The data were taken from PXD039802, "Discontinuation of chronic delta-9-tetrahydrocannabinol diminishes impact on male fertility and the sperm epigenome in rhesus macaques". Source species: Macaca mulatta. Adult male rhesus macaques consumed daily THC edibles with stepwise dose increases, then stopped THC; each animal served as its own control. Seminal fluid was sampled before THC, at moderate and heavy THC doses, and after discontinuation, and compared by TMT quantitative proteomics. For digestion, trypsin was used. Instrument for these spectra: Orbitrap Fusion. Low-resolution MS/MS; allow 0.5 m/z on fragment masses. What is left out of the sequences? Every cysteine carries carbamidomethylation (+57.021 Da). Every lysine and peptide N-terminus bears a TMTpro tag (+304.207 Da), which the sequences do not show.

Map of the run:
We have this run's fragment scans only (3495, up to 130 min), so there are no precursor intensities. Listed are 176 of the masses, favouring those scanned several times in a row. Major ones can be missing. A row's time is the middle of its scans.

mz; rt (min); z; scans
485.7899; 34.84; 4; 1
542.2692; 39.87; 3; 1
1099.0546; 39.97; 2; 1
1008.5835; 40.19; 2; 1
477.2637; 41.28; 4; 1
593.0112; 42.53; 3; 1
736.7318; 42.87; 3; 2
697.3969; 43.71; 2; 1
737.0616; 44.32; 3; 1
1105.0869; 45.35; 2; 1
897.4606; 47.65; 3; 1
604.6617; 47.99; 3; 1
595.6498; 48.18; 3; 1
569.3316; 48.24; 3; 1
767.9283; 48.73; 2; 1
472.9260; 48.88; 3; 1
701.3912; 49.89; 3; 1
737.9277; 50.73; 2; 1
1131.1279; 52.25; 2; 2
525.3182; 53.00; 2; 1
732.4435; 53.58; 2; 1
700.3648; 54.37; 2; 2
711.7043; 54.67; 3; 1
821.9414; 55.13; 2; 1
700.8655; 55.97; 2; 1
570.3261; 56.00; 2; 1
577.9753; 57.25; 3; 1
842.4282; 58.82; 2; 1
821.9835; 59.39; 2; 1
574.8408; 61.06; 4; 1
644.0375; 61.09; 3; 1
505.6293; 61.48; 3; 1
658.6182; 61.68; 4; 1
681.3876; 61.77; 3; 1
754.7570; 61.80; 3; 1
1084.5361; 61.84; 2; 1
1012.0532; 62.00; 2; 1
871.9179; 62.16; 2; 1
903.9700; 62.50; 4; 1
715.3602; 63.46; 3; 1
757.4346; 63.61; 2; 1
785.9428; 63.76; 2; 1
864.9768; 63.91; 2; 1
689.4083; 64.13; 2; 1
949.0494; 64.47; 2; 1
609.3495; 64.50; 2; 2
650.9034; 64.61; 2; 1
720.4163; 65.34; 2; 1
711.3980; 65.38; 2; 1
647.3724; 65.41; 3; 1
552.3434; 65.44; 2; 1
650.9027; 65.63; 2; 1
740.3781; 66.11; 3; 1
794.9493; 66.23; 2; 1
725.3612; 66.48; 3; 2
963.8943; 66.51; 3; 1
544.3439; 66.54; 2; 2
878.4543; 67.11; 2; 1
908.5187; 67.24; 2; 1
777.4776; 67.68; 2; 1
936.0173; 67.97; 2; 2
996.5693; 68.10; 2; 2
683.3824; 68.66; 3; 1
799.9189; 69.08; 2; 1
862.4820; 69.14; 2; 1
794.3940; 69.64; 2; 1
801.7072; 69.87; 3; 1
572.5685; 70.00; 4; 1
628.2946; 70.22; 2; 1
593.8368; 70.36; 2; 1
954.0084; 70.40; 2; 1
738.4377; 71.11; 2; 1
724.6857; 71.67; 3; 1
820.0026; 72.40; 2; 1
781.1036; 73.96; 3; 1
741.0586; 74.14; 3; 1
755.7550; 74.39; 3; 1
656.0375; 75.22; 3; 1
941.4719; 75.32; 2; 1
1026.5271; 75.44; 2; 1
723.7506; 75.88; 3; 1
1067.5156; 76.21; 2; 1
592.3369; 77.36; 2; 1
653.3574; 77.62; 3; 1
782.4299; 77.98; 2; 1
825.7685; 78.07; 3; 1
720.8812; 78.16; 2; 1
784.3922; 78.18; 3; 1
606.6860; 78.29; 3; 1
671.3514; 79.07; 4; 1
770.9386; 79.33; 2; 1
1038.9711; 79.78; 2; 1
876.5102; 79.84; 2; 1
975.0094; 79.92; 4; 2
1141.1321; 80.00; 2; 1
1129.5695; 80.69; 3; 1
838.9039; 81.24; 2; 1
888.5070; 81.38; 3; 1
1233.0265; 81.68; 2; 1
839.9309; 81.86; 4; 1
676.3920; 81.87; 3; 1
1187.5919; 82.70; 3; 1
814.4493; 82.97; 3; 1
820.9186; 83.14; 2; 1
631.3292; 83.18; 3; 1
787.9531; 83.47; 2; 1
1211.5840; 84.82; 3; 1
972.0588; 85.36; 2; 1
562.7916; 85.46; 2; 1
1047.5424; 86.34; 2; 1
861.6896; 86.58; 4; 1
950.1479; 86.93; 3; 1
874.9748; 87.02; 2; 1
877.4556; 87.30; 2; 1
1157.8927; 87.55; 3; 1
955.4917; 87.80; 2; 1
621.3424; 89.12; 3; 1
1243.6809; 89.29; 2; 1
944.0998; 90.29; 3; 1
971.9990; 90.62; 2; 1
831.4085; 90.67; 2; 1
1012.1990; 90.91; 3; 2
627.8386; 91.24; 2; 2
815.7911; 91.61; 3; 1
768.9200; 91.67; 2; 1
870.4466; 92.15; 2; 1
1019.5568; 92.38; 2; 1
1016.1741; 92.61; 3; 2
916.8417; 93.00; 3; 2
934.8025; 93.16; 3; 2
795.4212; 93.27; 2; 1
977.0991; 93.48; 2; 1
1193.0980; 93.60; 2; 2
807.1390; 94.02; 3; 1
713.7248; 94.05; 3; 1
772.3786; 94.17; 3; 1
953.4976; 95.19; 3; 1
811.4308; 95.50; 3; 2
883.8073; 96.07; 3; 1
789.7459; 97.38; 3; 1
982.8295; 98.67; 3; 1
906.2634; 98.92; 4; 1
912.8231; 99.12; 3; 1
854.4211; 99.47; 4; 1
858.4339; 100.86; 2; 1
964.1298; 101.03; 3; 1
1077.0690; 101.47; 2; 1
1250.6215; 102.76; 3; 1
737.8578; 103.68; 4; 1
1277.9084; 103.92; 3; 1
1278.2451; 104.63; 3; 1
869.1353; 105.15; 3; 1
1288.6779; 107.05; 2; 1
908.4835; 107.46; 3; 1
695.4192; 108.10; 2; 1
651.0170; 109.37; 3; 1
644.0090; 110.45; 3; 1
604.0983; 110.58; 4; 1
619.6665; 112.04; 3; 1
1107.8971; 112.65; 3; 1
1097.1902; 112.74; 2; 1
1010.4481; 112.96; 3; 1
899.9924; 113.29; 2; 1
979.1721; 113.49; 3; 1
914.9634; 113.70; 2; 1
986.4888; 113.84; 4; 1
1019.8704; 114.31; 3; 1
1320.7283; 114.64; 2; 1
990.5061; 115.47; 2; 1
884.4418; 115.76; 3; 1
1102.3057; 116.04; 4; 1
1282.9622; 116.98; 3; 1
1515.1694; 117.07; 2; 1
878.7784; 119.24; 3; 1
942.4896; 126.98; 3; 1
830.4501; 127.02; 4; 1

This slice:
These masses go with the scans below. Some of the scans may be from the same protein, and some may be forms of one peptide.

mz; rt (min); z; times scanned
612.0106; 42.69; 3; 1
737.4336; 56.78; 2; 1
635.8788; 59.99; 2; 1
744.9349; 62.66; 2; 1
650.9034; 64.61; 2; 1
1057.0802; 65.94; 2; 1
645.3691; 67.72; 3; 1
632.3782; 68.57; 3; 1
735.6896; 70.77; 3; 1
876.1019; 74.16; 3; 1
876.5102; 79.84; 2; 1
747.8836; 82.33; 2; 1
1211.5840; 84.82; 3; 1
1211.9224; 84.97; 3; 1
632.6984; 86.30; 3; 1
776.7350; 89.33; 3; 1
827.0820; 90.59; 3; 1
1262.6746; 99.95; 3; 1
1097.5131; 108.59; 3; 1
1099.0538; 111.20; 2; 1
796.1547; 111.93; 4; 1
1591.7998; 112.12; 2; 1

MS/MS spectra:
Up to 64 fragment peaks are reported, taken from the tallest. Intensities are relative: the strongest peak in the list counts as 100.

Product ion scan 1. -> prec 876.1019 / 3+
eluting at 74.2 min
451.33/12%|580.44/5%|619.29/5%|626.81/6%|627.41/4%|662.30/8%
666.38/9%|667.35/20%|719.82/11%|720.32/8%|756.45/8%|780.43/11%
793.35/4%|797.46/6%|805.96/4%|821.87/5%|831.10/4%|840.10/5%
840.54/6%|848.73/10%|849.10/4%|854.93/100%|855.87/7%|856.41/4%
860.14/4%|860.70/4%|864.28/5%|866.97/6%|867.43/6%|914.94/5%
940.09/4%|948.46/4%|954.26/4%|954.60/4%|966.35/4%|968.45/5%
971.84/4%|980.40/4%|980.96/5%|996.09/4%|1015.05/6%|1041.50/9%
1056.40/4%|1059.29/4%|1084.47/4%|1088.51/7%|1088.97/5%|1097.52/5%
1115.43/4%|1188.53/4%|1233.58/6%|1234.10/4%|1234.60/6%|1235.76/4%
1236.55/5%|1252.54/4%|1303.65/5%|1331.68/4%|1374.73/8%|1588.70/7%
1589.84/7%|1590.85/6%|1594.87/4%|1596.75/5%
Peptide candidates: unidentified

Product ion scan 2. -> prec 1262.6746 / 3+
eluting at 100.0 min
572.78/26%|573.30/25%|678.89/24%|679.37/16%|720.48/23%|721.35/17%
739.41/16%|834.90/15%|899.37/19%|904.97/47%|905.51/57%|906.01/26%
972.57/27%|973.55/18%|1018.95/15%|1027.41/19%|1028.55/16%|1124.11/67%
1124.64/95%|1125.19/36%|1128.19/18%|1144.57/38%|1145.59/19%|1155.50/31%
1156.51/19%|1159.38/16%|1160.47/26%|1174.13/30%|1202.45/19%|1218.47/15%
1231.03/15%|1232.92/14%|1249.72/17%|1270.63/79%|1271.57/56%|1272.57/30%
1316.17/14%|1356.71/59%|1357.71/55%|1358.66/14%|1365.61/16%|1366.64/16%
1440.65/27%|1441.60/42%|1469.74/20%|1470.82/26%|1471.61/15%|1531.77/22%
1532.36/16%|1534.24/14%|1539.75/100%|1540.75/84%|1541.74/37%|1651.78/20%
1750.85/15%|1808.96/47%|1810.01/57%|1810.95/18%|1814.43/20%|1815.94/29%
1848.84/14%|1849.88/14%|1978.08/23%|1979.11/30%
Peptide candidates:
1. YASICQQN[Deamidated]GIVPIVEPEILPDGDHDLKR, 85%
Matched peaks:
y7++: 572.78
y9++: 678.89
y3: 720.48
b4: 739.41
b5: 899.37
y13++: 904.97
y5: 972.57
y5 iso1: 973.55
y15++: 1018.95
b6: 1027.41
y17++: 1124.11
y7: 1144.57
y7 iso1: 1145.59
b7: 1155.50
b7 iso1: 1156.51
b18++: 1159.38
y18++: 1174.13
y20-H2O++: 1249.72
b8: 1270.63
b8 iso1: 1271.57
y21++: 1316.17
y9: 1356.71
y9 iso1: 1357.71
b10: 1440.65
y10: 1469.74
b25++: 1534.24
b11: 1539.75
b11 iso1: 1540.75
y13: 1808.96
y13 iso1: 1810.01
b14: 1848.84
b14 iso1: 1849.88
b15: 1978.08
b15 iso1: 1979.11

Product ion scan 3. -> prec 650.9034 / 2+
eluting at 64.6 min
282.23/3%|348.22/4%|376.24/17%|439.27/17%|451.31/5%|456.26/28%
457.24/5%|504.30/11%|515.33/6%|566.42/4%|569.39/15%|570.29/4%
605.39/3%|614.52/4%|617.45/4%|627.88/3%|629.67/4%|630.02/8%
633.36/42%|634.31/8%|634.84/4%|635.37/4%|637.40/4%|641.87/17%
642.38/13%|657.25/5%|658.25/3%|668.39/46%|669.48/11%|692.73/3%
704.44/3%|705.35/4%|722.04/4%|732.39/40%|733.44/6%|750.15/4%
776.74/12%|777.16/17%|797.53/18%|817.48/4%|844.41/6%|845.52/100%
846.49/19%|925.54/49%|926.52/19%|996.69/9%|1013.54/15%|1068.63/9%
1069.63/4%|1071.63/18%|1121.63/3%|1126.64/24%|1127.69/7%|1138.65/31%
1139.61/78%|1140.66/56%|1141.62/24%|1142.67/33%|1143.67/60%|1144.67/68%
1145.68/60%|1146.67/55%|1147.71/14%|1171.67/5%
Peptide candidates:
1. AQEVLPAIR, 99%
Matched peaks:
a1: 348.22
b1: 376.24
y4-NH3: 439.27
y4: 456.26
y4 iso1: 457.24
b2: 504.30
y5: 569.39
y5 iso1: 570.29
a3: 605.39
b3: 633.36
b3 iso1: 634.31
parent-H2O++: 641.87
y6: 668.39
y6 iso1: 669.48
a4: 704.44
b4: 732.39
b4 iso1: 733.44
y7: 797.53
a5: 817.48
b5: 845.52
b5 iso1: 846.49
y8: 925.54
y8 iso1: 926.52
b7: 1013.54
b8: 1126.64
b8 iso1: 1127.69

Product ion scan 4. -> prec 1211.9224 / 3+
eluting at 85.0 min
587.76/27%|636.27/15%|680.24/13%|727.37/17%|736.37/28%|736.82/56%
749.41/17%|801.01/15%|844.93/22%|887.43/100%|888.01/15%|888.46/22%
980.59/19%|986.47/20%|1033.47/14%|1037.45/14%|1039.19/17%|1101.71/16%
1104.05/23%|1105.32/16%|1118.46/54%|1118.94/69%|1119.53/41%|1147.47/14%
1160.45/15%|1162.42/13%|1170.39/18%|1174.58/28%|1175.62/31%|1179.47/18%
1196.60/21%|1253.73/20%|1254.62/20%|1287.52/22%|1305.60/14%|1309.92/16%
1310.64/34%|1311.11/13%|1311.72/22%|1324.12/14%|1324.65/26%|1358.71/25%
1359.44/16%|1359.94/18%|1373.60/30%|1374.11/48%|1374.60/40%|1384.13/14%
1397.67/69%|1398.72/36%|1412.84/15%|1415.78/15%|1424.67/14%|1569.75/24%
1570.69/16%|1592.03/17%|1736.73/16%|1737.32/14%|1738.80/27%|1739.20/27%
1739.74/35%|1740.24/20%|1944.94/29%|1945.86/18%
Peptide candidates:
1. TTELCAGHLAGGTDSCQGDSGGPLVCFEK selected as M+1, 95%
Matched peaks:
b8++: 587.76
b3: 636.27
y3: 727.37
b12++: 736.82
b4: 749.41
b14++: 844.93
y4: 887.43
b6: 980.59
y5: 986.47
b7: 1037.45
b19++: 1118.94
b20++: 1162.42
b8: 1174.58
y7: 1196.60
y8: 1253.73
y8 iso1: 1254.62
b9: 1287.52
y9: 1310.64
b24++: 1324.12
b10: 1358.71
b25++: 1374.11
y10: 1397.67
y10 iso1: 1398.72
b11: 1415.78
y12: 1569.75
y12 iso1: 1570.69
b28++: 1592.03
y15: 1944.94
y15 iso1: 1945.86

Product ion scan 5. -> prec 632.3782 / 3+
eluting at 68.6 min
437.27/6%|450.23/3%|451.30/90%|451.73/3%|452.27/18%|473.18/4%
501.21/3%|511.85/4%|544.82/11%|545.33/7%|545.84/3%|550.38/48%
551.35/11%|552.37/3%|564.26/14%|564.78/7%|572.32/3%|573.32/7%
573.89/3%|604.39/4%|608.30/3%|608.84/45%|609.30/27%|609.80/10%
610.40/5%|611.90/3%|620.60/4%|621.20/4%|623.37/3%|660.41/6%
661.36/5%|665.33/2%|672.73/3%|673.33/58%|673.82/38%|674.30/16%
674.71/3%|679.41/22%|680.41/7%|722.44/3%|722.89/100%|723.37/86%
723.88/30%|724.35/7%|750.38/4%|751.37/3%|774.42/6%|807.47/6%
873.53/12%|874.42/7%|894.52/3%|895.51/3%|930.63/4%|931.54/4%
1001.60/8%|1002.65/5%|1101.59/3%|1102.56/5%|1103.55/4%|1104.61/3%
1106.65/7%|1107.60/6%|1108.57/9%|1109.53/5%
Peptide candidates:
1. EVQLVQSGAEVK, 99%
Matched peaks:
y1: 451.30
y7++: 511.85
b7++: 544.82
y2: 550.38
y2 iso1: 551.35
b8-H2O++: 564.26
b8++: 573.32
b9++: 608.84
b10++: 673.33
y3: 679.41
y3 iso1: 680.41
b11++: 722.89
y4: 750.38
b4: 774.42
y5: 807.47
b5: 873.53
b5 iso1: 874.42
y6: 894.52
b6: 1001.60
b6 iso1: 1002.65

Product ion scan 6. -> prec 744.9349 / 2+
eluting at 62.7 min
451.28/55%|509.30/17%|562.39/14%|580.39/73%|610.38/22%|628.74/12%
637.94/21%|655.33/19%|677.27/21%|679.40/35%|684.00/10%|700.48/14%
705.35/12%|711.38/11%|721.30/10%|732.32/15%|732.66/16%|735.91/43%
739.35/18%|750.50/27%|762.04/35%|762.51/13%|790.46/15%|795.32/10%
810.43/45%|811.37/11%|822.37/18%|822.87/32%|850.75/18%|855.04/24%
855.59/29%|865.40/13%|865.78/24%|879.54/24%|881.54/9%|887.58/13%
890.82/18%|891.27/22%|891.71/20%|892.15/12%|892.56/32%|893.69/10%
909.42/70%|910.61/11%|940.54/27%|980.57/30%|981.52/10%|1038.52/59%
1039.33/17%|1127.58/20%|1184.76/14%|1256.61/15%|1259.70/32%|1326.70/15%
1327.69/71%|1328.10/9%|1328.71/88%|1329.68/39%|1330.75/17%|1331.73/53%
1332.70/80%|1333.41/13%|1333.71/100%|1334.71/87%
Peptide candidates:
1. GFTEAVEK, 99%
Matched peaks:
y1: 451.28
b2: 509.30
y2-H2O: 562.39
y2: 580.39
b3: 610.38
y3: 679.40
a4: 711.38
b4-H2O: 721.30
parent-H2O++: 735.91
b4: 739.35
y4: 750.50
b5: 810.43
b5 iso1: 811.37
y5: 879.54
a6: 881.54
b6: 909.42
b6 iso1: 910.61
y6: 980.57
y6 iso1: 981.52
b7: 1038.52
b7 iso1: 1039.33
y7: 1127.58

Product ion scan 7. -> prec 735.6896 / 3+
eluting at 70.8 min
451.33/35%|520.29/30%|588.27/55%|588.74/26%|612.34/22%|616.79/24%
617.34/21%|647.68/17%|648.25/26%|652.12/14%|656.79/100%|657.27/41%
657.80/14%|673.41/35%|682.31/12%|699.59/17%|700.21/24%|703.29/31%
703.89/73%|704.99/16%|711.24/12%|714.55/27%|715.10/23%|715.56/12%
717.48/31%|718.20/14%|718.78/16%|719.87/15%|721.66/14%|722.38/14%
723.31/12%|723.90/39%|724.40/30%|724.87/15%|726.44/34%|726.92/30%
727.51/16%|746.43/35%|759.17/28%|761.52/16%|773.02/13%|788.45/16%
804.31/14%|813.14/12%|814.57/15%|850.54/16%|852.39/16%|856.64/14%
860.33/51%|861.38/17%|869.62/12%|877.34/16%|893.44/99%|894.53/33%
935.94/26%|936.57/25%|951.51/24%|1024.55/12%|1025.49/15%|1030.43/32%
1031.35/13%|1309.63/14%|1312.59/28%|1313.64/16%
Peptide candidates:
1. TPENFPNAGLTM[Oxidation]NYCR, 90%
Matched peaks:
b8++: 588.27
y4: 612.34
b9++: 616.79
y11++: 656.79
b10++: 673.41
b11-H2O++: 715.10
b11++: 723.90
b4: 746.43
y5: 759.17
b12-H2O++: 788.45
y6: 860.33
y6 iso1: 861.38
b5: 893.44
b5 iso1: 894.53
b14++: 935.94
y8: 1030.43
y8 iso1: 1031.35
y11: 1312.59
y11 iso1: 1313.64

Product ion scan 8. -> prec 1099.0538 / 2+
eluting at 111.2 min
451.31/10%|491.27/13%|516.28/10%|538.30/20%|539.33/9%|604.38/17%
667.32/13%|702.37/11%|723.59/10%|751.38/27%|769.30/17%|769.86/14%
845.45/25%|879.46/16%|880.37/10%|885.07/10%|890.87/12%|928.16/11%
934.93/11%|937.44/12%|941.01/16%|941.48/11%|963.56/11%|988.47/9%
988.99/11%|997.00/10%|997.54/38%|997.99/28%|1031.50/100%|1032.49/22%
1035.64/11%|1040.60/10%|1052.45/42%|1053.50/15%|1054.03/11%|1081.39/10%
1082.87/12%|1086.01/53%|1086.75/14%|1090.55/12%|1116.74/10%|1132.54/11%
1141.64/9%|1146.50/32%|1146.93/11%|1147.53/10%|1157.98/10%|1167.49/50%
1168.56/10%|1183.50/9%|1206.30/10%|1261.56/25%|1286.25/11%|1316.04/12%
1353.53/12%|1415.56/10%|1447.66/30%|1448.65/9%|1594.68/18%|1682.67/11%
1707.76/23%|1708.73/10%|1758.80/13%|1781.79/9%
Peptide candidates: unknown

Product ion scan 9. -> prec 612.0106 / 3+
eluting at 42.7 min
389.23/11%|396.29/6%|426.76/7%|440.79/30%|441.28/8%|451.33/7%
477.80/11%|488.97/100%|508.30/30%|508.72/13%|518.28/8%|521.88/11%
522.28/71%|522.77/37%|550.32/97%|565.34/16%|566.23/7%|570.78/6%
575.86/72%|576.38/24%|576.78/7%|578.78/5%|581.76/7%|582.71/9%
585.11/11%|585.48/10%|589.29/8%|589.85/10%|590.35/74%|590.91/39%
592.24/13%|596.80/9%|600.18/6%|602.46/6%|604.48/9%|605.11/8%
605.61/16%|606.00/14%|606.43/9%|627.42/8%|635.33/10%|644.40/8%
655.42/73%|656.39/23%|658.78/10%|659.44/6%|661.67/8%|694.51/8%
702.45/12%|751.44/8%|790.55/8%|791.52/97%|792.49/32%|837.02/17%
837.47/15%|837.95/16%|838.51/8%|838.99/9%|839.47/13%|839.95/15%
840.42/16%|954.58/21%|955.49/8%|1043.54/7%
Peptide candidates:
1. NVHPQYPEGGK, 99%
Matched peaks:
y5++: 396.29
b5++: 440.79
y1: 451.33
y6++: 477.80
y2: 508.30
b2: 518.28
b6++: 522.28
y3: 565.34
y3 iso1: 566.23
b7++: 570.78
y8++: 590.35
parent-H2O+++: 606.00
a3: 627.42
b8++: 635.33
b3: 655.42
b3 iso1: 656.39
y9++: 658.78
y4: 694.51
y5: 791.52
y5 iso1: 792.49
y6: 954.58
y6 iso1: 955.49
b6: 1043.54

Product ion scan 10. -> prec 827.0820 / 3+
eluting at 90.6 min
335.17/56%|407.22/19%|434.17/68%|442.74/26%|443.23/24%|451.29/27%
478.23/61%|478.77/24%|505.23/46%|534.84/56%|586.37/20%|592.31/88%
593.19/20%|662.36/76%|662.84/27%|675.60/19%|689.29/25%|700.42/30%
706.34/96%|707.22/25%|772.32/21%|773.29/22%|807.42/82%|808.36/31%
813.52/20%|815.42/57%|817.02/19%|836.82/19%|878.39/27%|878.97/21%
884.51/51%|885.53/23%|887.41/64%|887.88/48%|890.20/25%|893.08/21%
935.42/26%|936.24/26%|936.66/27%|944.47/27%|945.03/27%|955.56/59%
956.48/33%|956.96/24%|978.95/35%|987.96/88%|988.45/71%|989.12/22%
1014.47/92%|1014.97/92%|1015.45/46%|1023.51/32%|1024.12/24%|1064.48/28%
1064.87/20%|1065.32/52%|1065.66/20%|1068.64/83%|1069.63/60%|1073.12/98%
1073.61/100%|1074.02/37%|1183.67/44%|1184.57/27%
Peptide candidates:
1. PALNLAALDCAEETNSAVCR, 99%
Matched peaks:
y2: 335.17
y3: 434.17
y4: 505.23
b3: 586.37
y5: 592.31
y5 iso1: 593.19
y6-NH3: 689.29
b4: 700.42
y6: 706.34
y6 iso1: 707.22
b12++: 772.32
y7: 807.42
y7 iso1: 808.36
b5: 813.52
b13++: 836.82
b14-H2O++: 878.39
b6: 884.51
b6 iso1: 885.53
b14++: 887.41
b15-H2O++: 935.42
b15++: 944.47
b7: 955.56
b7 iso1: 956.48
b16-H2O++: 978.95
b16++: 987.96
b17-H2O++: 1014.47
b17++: 1023.51
y9: 1065.32
b8: 1068.64
b8 iso1: 1069.63
b18++: 1073.12
b9: 1183.67
b9 iso1: 1184.57

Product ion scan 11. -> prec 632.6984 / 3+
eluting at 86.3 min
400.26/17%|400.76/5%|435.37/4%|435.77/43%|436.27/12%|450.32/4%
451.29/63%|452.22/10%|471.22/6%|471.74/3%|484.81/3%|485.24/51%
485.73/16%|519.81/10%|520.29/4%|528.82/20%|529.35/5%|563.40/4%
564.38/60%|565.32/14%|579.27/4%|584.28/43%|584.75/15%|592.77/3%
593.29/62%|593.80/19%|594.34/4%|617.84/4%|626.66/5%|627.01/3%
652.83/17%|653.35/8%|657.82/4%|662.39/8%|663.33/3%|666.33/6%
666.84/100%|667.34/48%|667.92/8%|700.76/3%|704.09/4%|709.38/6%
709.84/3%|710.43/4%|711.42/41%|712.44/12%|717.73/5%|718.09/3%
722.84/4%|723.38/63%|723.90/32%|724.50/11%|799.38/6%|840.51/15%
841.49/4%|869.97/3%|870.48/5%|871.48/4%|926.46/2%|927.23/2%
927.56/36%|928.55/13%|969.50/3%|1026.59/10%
Peptide candidates:
1. EVEHAVSEFIK, 99%
Matched peaks:
b4++: 400.26
b5++: 435.77
y1: 451.29
y1 iso1: 452.22
b6++: 485.24
b7-H2O++: 519.81
b7++: 528.82
y2: 564.38
y2 iso1: 565.32
b8-H2O++: 584.28
b8++: 593.29
y8++: 617.84
b3: 662.39
b3 iso1: 663.33
b9++: 666.84
y3: 711.42
y3 iso1: 712.44
b10++: 723.38
b4: 799.38
y4: 840.51
y4 iso1: 841.49
b5: 870.48
y5: 927.56
y5 iso1: 928.55
b6: 969.50
y6: 1026.59

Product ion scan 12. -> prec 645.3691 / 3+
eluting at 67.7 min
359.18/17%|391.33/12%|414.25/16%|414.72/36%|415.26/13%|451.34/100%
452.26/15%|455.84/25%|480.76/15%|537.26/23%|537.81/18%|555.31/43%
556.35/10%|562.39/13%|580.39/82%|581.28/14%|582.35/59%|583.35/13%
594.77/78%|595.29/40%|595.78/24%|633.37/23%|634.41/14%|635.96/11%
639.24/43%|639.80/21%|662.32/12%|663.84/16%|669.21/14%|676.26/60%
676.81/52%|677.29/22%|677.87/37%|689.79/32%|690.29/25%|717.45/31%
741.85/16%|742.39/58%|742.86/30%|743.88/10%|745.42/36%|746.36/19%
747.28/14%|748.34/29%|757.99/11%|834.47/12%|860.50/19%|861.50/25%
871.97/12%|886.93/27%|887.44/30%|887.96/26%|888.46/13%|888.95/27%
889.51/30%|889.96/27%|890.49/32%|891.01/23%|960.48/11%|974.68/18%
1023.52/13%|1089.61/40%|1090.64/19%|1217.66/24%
Peptide candidates:
1. DTINLLDQHEK, 99%
Matched peaks:
y1: 451.34
y1 iso1: 452.26
y5++: 480.76
y6++: 537.26
y2-H2O: 562.39
y2: 580.39
y2 iso1: 581.28
y3: 717.45
b10++: 742.39
b4: 748.34
y10++: 757.99
b5: 861.50
y5: 960.48
b6: 974.68
b7: 1089.61
b7 iso1: 1090.64
b8: 1217.66

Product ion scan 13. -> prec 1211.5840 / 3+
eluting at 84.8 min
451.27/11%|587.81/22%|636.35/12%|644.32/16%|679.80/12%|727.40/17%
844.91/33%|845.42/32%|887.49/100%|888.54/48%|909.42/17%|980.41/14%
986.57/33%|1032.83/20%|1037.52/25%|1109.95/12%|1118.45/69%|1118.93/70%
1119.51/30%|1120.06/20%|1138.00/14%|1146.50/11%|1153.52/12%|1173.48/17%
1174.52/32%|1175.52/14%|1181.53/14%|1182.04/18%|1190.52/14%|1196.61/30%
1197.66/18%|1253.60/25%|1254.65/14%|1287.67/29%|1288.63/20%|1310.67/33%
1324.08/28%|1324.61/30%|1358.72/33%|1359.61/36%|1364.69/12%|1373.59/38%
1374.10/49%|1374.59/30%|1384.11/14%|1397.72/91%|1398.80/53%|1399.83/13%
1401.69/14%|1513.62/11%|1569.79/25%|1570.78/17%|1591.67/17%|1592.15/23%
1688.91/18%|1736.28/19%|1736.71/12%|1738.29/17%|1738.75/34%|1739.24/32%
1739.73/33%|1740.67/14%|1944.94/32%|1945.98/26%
Peptide candidates:
1. TTELCAGHLAGGTDSCQGDSGGPLVCFEK, 99%
Matched peaks:
y1: 451.27
b8++: 587.81
b3: 636.35
b9++: 644.32
b10++: 679.80
y3: 727.40
b14++: 844.91
y4: 887.49
b5: 909.42
b6: 980.41
y5: 986.57
b17++: 1032.83
b7: 1037.52
b19++: 1118.93
y19++: 1138.00
y20++: 1173.48
b8: 1174.52
b8 iso1: 1175.52
b21-H2O++: 1181.53
b21++: 1190.52
y7: 1196.61
y7 iso1: 1197.66
y8: 1253.60
y8 iso1: 1254.65
b9: 1287.67
b9 iso1: 1288.63
y9: 1310.67
b24++: 1324.08
b10: 1358.72
b25-H2O++: 1364.69
b25++: 1374.10
y10: 1397.72
y10 iso1: 1398.80
y12: 1569.79
y12 iso1: 1570.78
b28++: 1592.15
b14: 1688.91
y15: 1944.94
y15 iso1: 1945.98

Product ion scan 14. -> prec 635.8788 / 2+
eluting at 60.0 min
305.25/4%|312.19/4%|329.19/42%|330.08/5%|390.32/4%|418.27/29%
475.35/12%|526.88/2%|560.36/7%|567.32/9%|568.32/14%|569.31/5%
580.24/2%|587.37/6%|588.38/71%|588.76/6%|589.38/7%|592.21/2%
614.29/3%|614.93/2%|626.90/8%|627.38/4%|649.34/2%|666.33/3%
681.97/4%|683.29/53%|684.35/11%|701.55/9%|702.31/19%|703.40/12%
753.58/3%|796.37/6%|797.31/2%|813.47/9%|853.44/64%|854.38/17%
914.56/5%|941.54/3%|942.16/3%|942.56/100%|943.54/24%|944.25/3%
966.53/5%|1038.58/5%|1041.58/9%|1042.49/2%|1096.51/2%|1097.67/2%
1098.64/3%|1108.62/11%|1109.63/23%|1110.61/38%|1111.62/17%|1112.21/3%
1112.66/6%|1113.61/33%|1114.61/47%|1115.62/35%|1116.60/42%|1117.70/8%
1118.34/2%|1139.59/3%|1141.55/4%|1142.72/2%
Peptide candidates:
1. LGLPQEPGR, 99%
Matched peaks:
y3-NH3: 312.19
y3: 329.19
a1: 390.32
b1: 418.27
b2: 475.35
a3: 560.36
y5-H2O: 568.32
b3: 588.38
parent-H2O++: 626.90
y6-NH3: 666.33
y6: 683.29
y6 iso1: 684.35
y7: 796.37
y7 iso1: 797.31
b5: 813.47
y8: 853.44
y8 iso1: 854.38
a6: 914.56
b6: 942.56
b6 iso1: 943.54
b8: 1096.51

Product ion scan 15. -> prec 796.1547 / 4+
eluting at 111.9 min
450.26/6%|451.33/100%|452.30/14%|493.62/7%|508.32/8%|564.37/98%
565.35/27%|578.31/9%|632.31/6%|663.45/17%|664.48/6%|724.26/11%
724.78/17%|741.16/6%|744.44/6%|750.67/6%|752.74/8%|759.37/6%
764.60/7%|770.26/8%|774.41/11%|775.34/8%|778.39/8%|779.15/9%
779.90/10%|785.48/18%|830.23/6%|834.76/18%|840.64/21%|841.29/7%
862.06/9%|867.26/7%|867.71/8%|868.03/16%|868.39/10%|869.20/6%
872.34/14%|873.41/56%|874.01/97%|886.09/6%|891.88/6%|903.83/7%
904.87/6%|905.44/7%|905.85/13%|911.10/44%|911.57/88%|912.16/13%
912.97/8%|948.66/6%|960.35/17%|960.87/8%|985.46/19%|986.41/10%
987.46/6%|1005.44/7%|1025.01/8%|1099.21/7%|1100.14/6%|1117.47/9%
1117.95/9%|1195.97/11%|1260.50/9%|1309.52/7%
Peptide candidates:
1. SFDSMISTNCTEELENAGVEVLK, 99%
Matched peaks:
y1: 451.33
y1 iso1: 452.30
y2: 564.37
y2 iso1: 565.35
y3: 663.45
y3 iso1: 664.48
y11++: 752.74
y13++: 868.03
b5: 872.34
b13++: 903.83
y6: 948.66
b14++: 960.35
b6: 985.46
b6 iso1: 986.41
y15++: 1005.44
b15++: 1025.01
y17++: 1099.21
b17++: 1117.47
b19++: 1195.97
b20++: 1260.50
b21++: 1309.52

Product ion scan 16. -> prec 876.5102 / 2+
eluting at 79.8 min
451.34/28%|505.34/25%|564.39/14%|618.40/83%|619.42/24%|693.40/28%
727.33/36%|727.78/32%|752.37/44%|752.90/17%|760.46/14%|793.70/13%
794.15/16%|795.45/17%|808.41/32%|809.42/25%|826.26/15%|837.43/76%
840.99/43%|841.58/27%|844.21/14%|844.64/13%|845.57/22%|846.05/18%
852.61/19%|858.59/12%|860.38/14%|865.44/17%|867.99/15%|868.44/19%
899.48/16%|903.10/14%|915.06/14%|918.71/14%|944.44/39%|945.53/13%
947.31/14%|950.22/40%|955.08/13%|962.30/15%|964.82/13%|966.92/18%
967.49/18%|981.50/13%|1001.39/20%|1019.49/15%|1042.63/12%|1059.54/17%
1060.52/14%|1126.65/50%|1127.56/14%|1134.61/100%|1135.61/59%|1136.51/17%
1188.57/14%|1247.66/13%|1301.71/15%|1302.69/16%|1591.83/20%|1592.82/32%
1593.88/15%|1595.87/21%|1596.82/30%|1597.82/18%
Peptide candidates:
1. SLLPNDDELK, 99%
Matched peaks:
y1: 451.34
b2: 505.34
y2: 564.39
b3: 618.40
b3 iso1: 619.42
y3: 693.40
y4: 808.41
b6: 944.44
b6 iso1: 945.53
y6-H2O: 1019.49
b7: 1059.54
b7 iso1: 1060.52
y7: 1134.61
y7 iso1: 1135.61
b8: 1188.57
y8: 1247.66
b9: 1301.71

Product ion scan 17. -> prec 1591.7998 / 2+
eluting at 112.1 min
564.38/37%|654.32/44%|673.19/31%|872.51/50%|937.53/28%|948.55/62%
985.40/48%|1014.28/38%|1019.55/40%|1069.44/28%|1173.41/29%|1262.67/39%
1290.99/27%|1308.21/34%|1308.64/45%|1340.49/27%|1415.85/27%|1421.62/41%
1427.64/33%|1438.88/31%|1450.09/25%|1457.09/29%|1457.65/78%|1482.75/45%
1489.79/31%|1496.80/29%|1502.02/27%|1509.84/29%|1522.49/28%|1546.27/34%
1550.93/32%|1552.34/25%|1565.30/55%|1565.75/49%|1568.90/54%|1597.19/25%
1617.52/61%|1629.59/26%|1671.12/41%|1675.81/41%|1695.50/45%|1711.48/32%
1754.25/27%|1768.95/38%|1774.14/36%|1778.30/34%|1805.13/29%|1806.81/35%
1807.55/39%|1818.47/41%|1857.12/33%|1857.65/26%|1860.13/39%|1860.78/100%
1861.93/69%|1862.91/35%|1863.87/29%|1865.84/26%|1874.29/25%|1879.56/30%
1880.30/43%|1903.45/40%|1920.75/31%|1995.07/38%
Peptide candidates:
1. SFDSMISTNCTEELENAGVEVLK selected as M+1, 45%
2. SFDSMISTN[Deamidated]CTEELENAGVEVLK, 35%
3. SFDSMISTNCTEELEN[Deamidated]AGVEVLK, 5%
The 1 Da shift has two readings: isotope or deamidation.
Matched peaks, taking the likeliest candidate:
y2: 564.38
b3: 654.32
b5: 872.51
y6: 948.55
b6: 985.40
y7: 1019.55
b8: 1173.41
y9: 1262.67
b13: 1806.81

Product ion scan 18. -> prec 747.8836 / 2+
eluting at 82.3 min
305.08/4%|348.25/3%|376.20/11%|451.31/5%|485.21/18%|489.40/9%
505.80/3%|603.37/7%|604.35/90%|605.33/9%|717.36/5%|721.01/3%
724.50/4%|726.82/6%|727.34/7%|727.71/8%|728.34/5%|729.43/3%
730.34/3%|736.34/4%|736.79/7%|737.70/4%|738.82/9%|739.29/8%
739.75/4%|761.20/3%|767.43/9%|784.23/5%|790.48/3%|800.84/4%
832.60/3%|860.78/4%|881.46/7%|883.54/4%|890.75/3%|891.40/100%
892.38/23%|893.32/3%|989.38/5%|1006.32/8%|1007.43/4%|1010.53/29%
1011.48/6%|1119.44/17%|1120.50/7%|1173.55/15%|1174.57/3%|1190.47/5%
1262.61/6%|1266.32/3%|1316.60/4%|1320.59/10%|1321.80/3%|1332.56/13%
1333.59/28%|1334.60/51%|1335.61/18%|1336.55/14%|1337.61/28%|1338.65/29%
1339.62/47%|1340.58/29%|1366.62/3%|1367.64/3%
Peptide candidates: unidentified

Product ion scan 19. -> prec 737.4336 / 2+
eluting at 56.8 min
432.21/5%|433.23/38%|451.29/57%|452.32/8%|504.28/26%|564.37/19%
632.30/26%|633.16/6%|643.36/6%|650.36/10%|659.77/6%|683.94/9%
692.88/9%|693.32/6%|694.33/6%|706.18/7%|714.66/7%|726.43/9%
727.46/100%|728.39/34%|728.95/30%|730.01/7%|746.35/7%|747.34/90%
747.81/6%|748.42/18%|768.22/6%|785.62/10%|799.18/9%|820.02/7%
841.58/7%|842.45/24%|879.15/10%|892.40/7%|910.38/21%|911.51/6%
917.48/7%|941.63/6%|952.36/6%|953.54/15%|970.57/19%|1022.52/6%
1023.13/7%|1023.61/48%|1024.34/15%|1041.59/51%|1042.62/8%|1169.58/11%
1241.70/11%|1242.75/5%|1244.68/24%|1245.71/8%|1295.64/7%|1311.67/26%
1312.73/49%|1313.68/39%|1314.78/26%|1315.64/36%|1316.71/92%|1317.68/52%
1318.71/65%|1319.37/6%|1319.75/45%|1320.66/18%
Peptide candidates:
1. QAQDYLK, 99%
Matched peaks:
b1: 433.23
y1: 451.29
y1 iso1: 452.32
b2: 504.28
y2: 564.37
b3: 632.30
b3 iso1: 633.16
y3: 727.46
b4: 747.34
y4: 842.45
b5-H2O: 892.40
b5: 910.38
b5 iso1: 911.51
y5-NH3: 953.54
y5: 970.57
b6: 1023.61
y6: 1041.59
y6 iso1: 1042.62

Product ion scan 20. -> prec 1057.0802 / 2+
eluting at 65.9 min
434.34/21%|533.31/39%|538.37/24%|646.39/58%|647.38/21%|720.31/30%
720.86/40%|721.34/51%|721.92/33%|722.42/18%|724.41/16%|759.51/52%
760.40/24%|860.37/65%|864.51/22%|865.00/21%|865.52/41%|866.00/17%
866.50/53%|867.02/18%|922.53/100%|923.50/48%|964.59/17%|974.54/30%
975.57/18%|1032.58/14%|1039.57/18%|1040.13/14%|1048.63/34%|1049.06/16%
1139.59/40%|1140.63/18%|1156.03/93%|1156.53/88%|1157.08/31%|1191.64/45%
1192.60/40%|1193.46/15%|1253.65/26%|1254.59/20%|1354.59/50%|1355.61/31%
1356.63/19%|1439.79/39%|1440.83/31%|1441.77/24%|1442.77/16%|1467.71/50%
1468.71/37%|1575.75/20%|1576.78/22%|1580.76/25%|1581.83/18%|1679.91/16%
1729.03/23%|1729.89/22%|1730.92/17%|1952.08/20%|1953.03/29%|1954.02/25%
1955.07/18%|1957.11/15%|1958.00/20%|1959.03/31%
Peptide candidates:
1. EVILTNGCPTGESK, 99%
Matched peaks:
b1: 434.34
b2: 533.31
y2: 538.37
b3: 646.39
b3 iso1: 647.38
y4: 724.41
b4: 759.51
b4 iso1: 760.40
y6: 922.53
y6 iso1: 923.50
b6: 974.54
b6 iso1: 975.57
parent-NH3++: 1049.06
y8: 1139.59
y8 iso1: 1140.63
b8: 1191.64
b8 iso1: 1192.60
y9: 1253.65
y9 iso1: 1254.59
y10: 1354.59
y10 iso1: 1355.61
y11: 1467.71
y11 iso1: 1468.71
b12: 1575.75
b12 iso1: 1576.78
y12: 1580.76
y12 iso1: 1581.83
y13: 1679.91

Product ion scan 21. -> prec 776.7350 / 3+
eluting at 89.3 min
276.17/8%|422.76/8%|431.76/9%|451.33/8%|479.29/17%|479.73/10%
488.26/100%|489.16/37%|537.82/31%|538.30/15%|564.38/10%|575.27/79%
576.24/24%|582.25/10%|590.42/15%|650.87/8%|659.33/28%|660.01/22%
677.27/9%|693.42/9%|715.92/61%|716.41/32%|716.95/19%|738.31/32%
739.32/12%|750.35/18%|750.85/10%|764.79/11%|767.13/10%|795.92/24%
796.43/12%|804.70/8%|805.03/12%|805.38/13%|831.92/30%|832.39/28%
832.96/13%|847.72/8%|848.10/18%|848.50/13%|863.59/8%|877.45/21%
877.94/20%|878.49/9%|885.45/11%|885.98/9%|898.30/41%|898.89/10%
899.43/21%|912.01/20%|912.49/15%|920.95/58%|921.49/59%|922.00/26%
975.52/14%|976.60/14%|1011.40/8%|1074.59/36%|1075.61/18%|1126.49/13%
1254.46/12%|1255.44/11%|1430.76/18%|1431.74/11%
Peptide candidates:
1. TAIGNTLVQDICYSPDTR, 99%
Matched peaks:
y2: 276.17
y4: 488.26
y4 iso1: 489.16
b8++: 537.82
y5: 575.27
y5 iso1: 576.24
b3: 590.42
b10++: 659.33
y11++: 677.27
b11++: 715.92
y6: 738.31
y6 iso1: 739.32
b12++: 795.92
y14-H2O++: 832.39
b13++: 877.45
y7: 898.30
b14-H2O++: 912.01
b14++: 920.95
b7: 975.52
y8: 1011.40
b8: 1074.59
b8 iso1: 1075.61
y9: 1126.49
y10: 1254.46
y10 iso1: 1255.44
b11: 1430.76
b11 iso1: 1431.74

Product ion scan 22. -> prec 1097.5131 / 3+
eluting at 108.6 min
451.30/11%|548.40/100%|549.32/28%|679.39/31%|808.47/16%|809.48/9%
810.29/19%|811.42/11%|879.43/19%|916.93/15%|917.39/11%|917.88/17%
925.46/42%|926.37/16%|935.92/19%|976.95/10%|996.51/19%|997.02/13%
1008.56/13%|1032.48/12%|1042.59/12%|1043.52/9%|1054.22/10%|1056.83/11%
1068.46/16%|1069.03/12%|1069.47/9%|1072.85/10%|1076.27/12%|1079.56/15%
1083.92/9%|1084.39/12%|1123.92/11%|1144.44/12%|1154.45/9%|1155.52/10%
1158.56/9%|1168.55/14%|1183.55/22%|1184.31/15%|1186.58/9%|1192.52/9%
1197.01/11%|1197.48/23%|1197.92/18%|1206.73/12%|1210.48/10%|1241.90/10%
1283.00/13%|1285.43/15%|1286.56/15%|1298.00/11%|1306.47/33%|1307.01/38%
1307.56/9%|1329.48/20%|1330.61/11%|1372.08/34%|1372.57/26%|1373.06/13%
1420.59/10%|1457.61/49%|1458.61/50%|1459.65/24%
Peptide candidates:
1. DFGWDPCFQPDGYEQ[Deamidated]TYAEMPK, 40%
2. DFGWDPCFQ[Deamidated]PDGYEQTYAEMPK, 25%
3. DFGWDPCFQPDGYEQTYAEMPK selected as M+1, 10%
Matched peaks, taking the likeliest candidate:
y1: 451.30
y2: 548.40
y2 iso1: 549.32
y3: 679.39
y4: 808.47
y4 iso1: 809.48
b4: 810.29
y5: 879.43
y13++: 917.88
b5: 925.46
b5 iso1: 926.37
y6: 1042.59
y6 iso1: 1043.52
y17++: 1183.55
b17-H2O++: 1197.48
b17++: 1206.73
b18++: 1241.90
b19++: 1307.01
b8: 1329.48
b8 iso1: 1330.61
b20++: 1372.08
b21++: 1420.59
b9: 1457.61
b9 iso1: 1458.61

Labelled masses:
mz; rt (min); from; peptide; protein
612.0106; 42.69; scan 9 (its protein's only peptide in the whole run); NVHPQYPEGGK; CYB5R2 (rests on one peptide)
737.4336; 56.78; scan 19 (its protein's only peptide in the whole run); QAQDYLK; Peptidase metallopeptidase domain-containing protein (A0A8J8XUI8) (rests on one peptide)
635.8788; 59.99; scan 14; LGLPQEPGR; GOLM1
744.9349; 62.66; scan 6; GFTEAVEK; GLB1L3
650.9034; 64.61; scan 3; AQEVLPAIR; QSOX1
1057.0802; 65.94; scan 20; EVILTNGCPTGESK; SPACA1
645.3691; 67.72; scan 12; DTINLLDQHEK; GOLM1
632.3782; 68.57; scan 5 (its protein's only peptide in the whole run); EVQLVQSGAEVK; Ig-like domain-containing protein (A0A5F7ZWI2) (rests on one peptide)
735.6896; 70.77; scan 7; TPENFPNAGLTM[Oxidation]NYCR; PLG
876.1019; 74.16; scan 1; unassigned; -
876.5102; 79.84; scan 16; SLLPNDDELK; NGLY1
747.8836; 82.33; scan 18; unassigned; -
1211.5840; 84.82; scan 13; TTELCAGHLAGGTDSCQGDSGGPLVCFEK; PLG
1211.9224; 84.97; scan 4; TTELCAGHLAGGTDSCQGDSGGPLVCFEK selected as M+1; PLG
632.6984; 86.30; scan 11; EVEHAVSEFIK; GLB1L3
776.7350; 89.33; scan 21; TAIGNTLVQDICYSPDTR; PBLD
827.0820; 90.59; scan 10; PALNLAALDCAEETNSAVCR; QSOX1
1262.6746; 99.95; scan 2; YASICQQN[Deamidated]GIVPIVEPEILPDGDHDLKR; ALDOA
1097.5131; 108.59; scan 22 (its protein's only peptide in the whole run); DFGWDPCFQPDGYEQ[Deamidated]TYAEMPK (only a guess); ITPA, if the peptide is right (rests on one peptide)
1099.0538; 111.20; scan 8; unassigned; -
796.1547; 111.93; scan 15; SFDSMISTNCTEELENAGVEVLK; GSR
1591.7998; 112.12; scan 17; SFDSMISTNCTEELENAGVEVLK selected as M+1 (uncertain); GSR

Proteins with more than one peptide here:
- Scans 3 and 10: 2 peptides of Sulfhydryl oxidase (QSOX1, H9YYW9). These scans cover residues 92-111 and 432-440 of its 747 residues.
- Scans 4, 7 and 13: 2 peptides of Plasminogen (PLG, P12545). These scans cover residues 412-427 and 741-769 of its 810 residues.
- Scans 6 and 11: 2 peptides of Beta-galactosidase (GLB1L3, I0FGL5). These scans cover residues 192-199 and 321-331 of its 653 residues.
- Scans 12 and 14: 2 peptides of Golgi membrane protein 1 (GOLM1, F7FX41). These scans cover residues 271-279 and 389-399 of its 404 residues.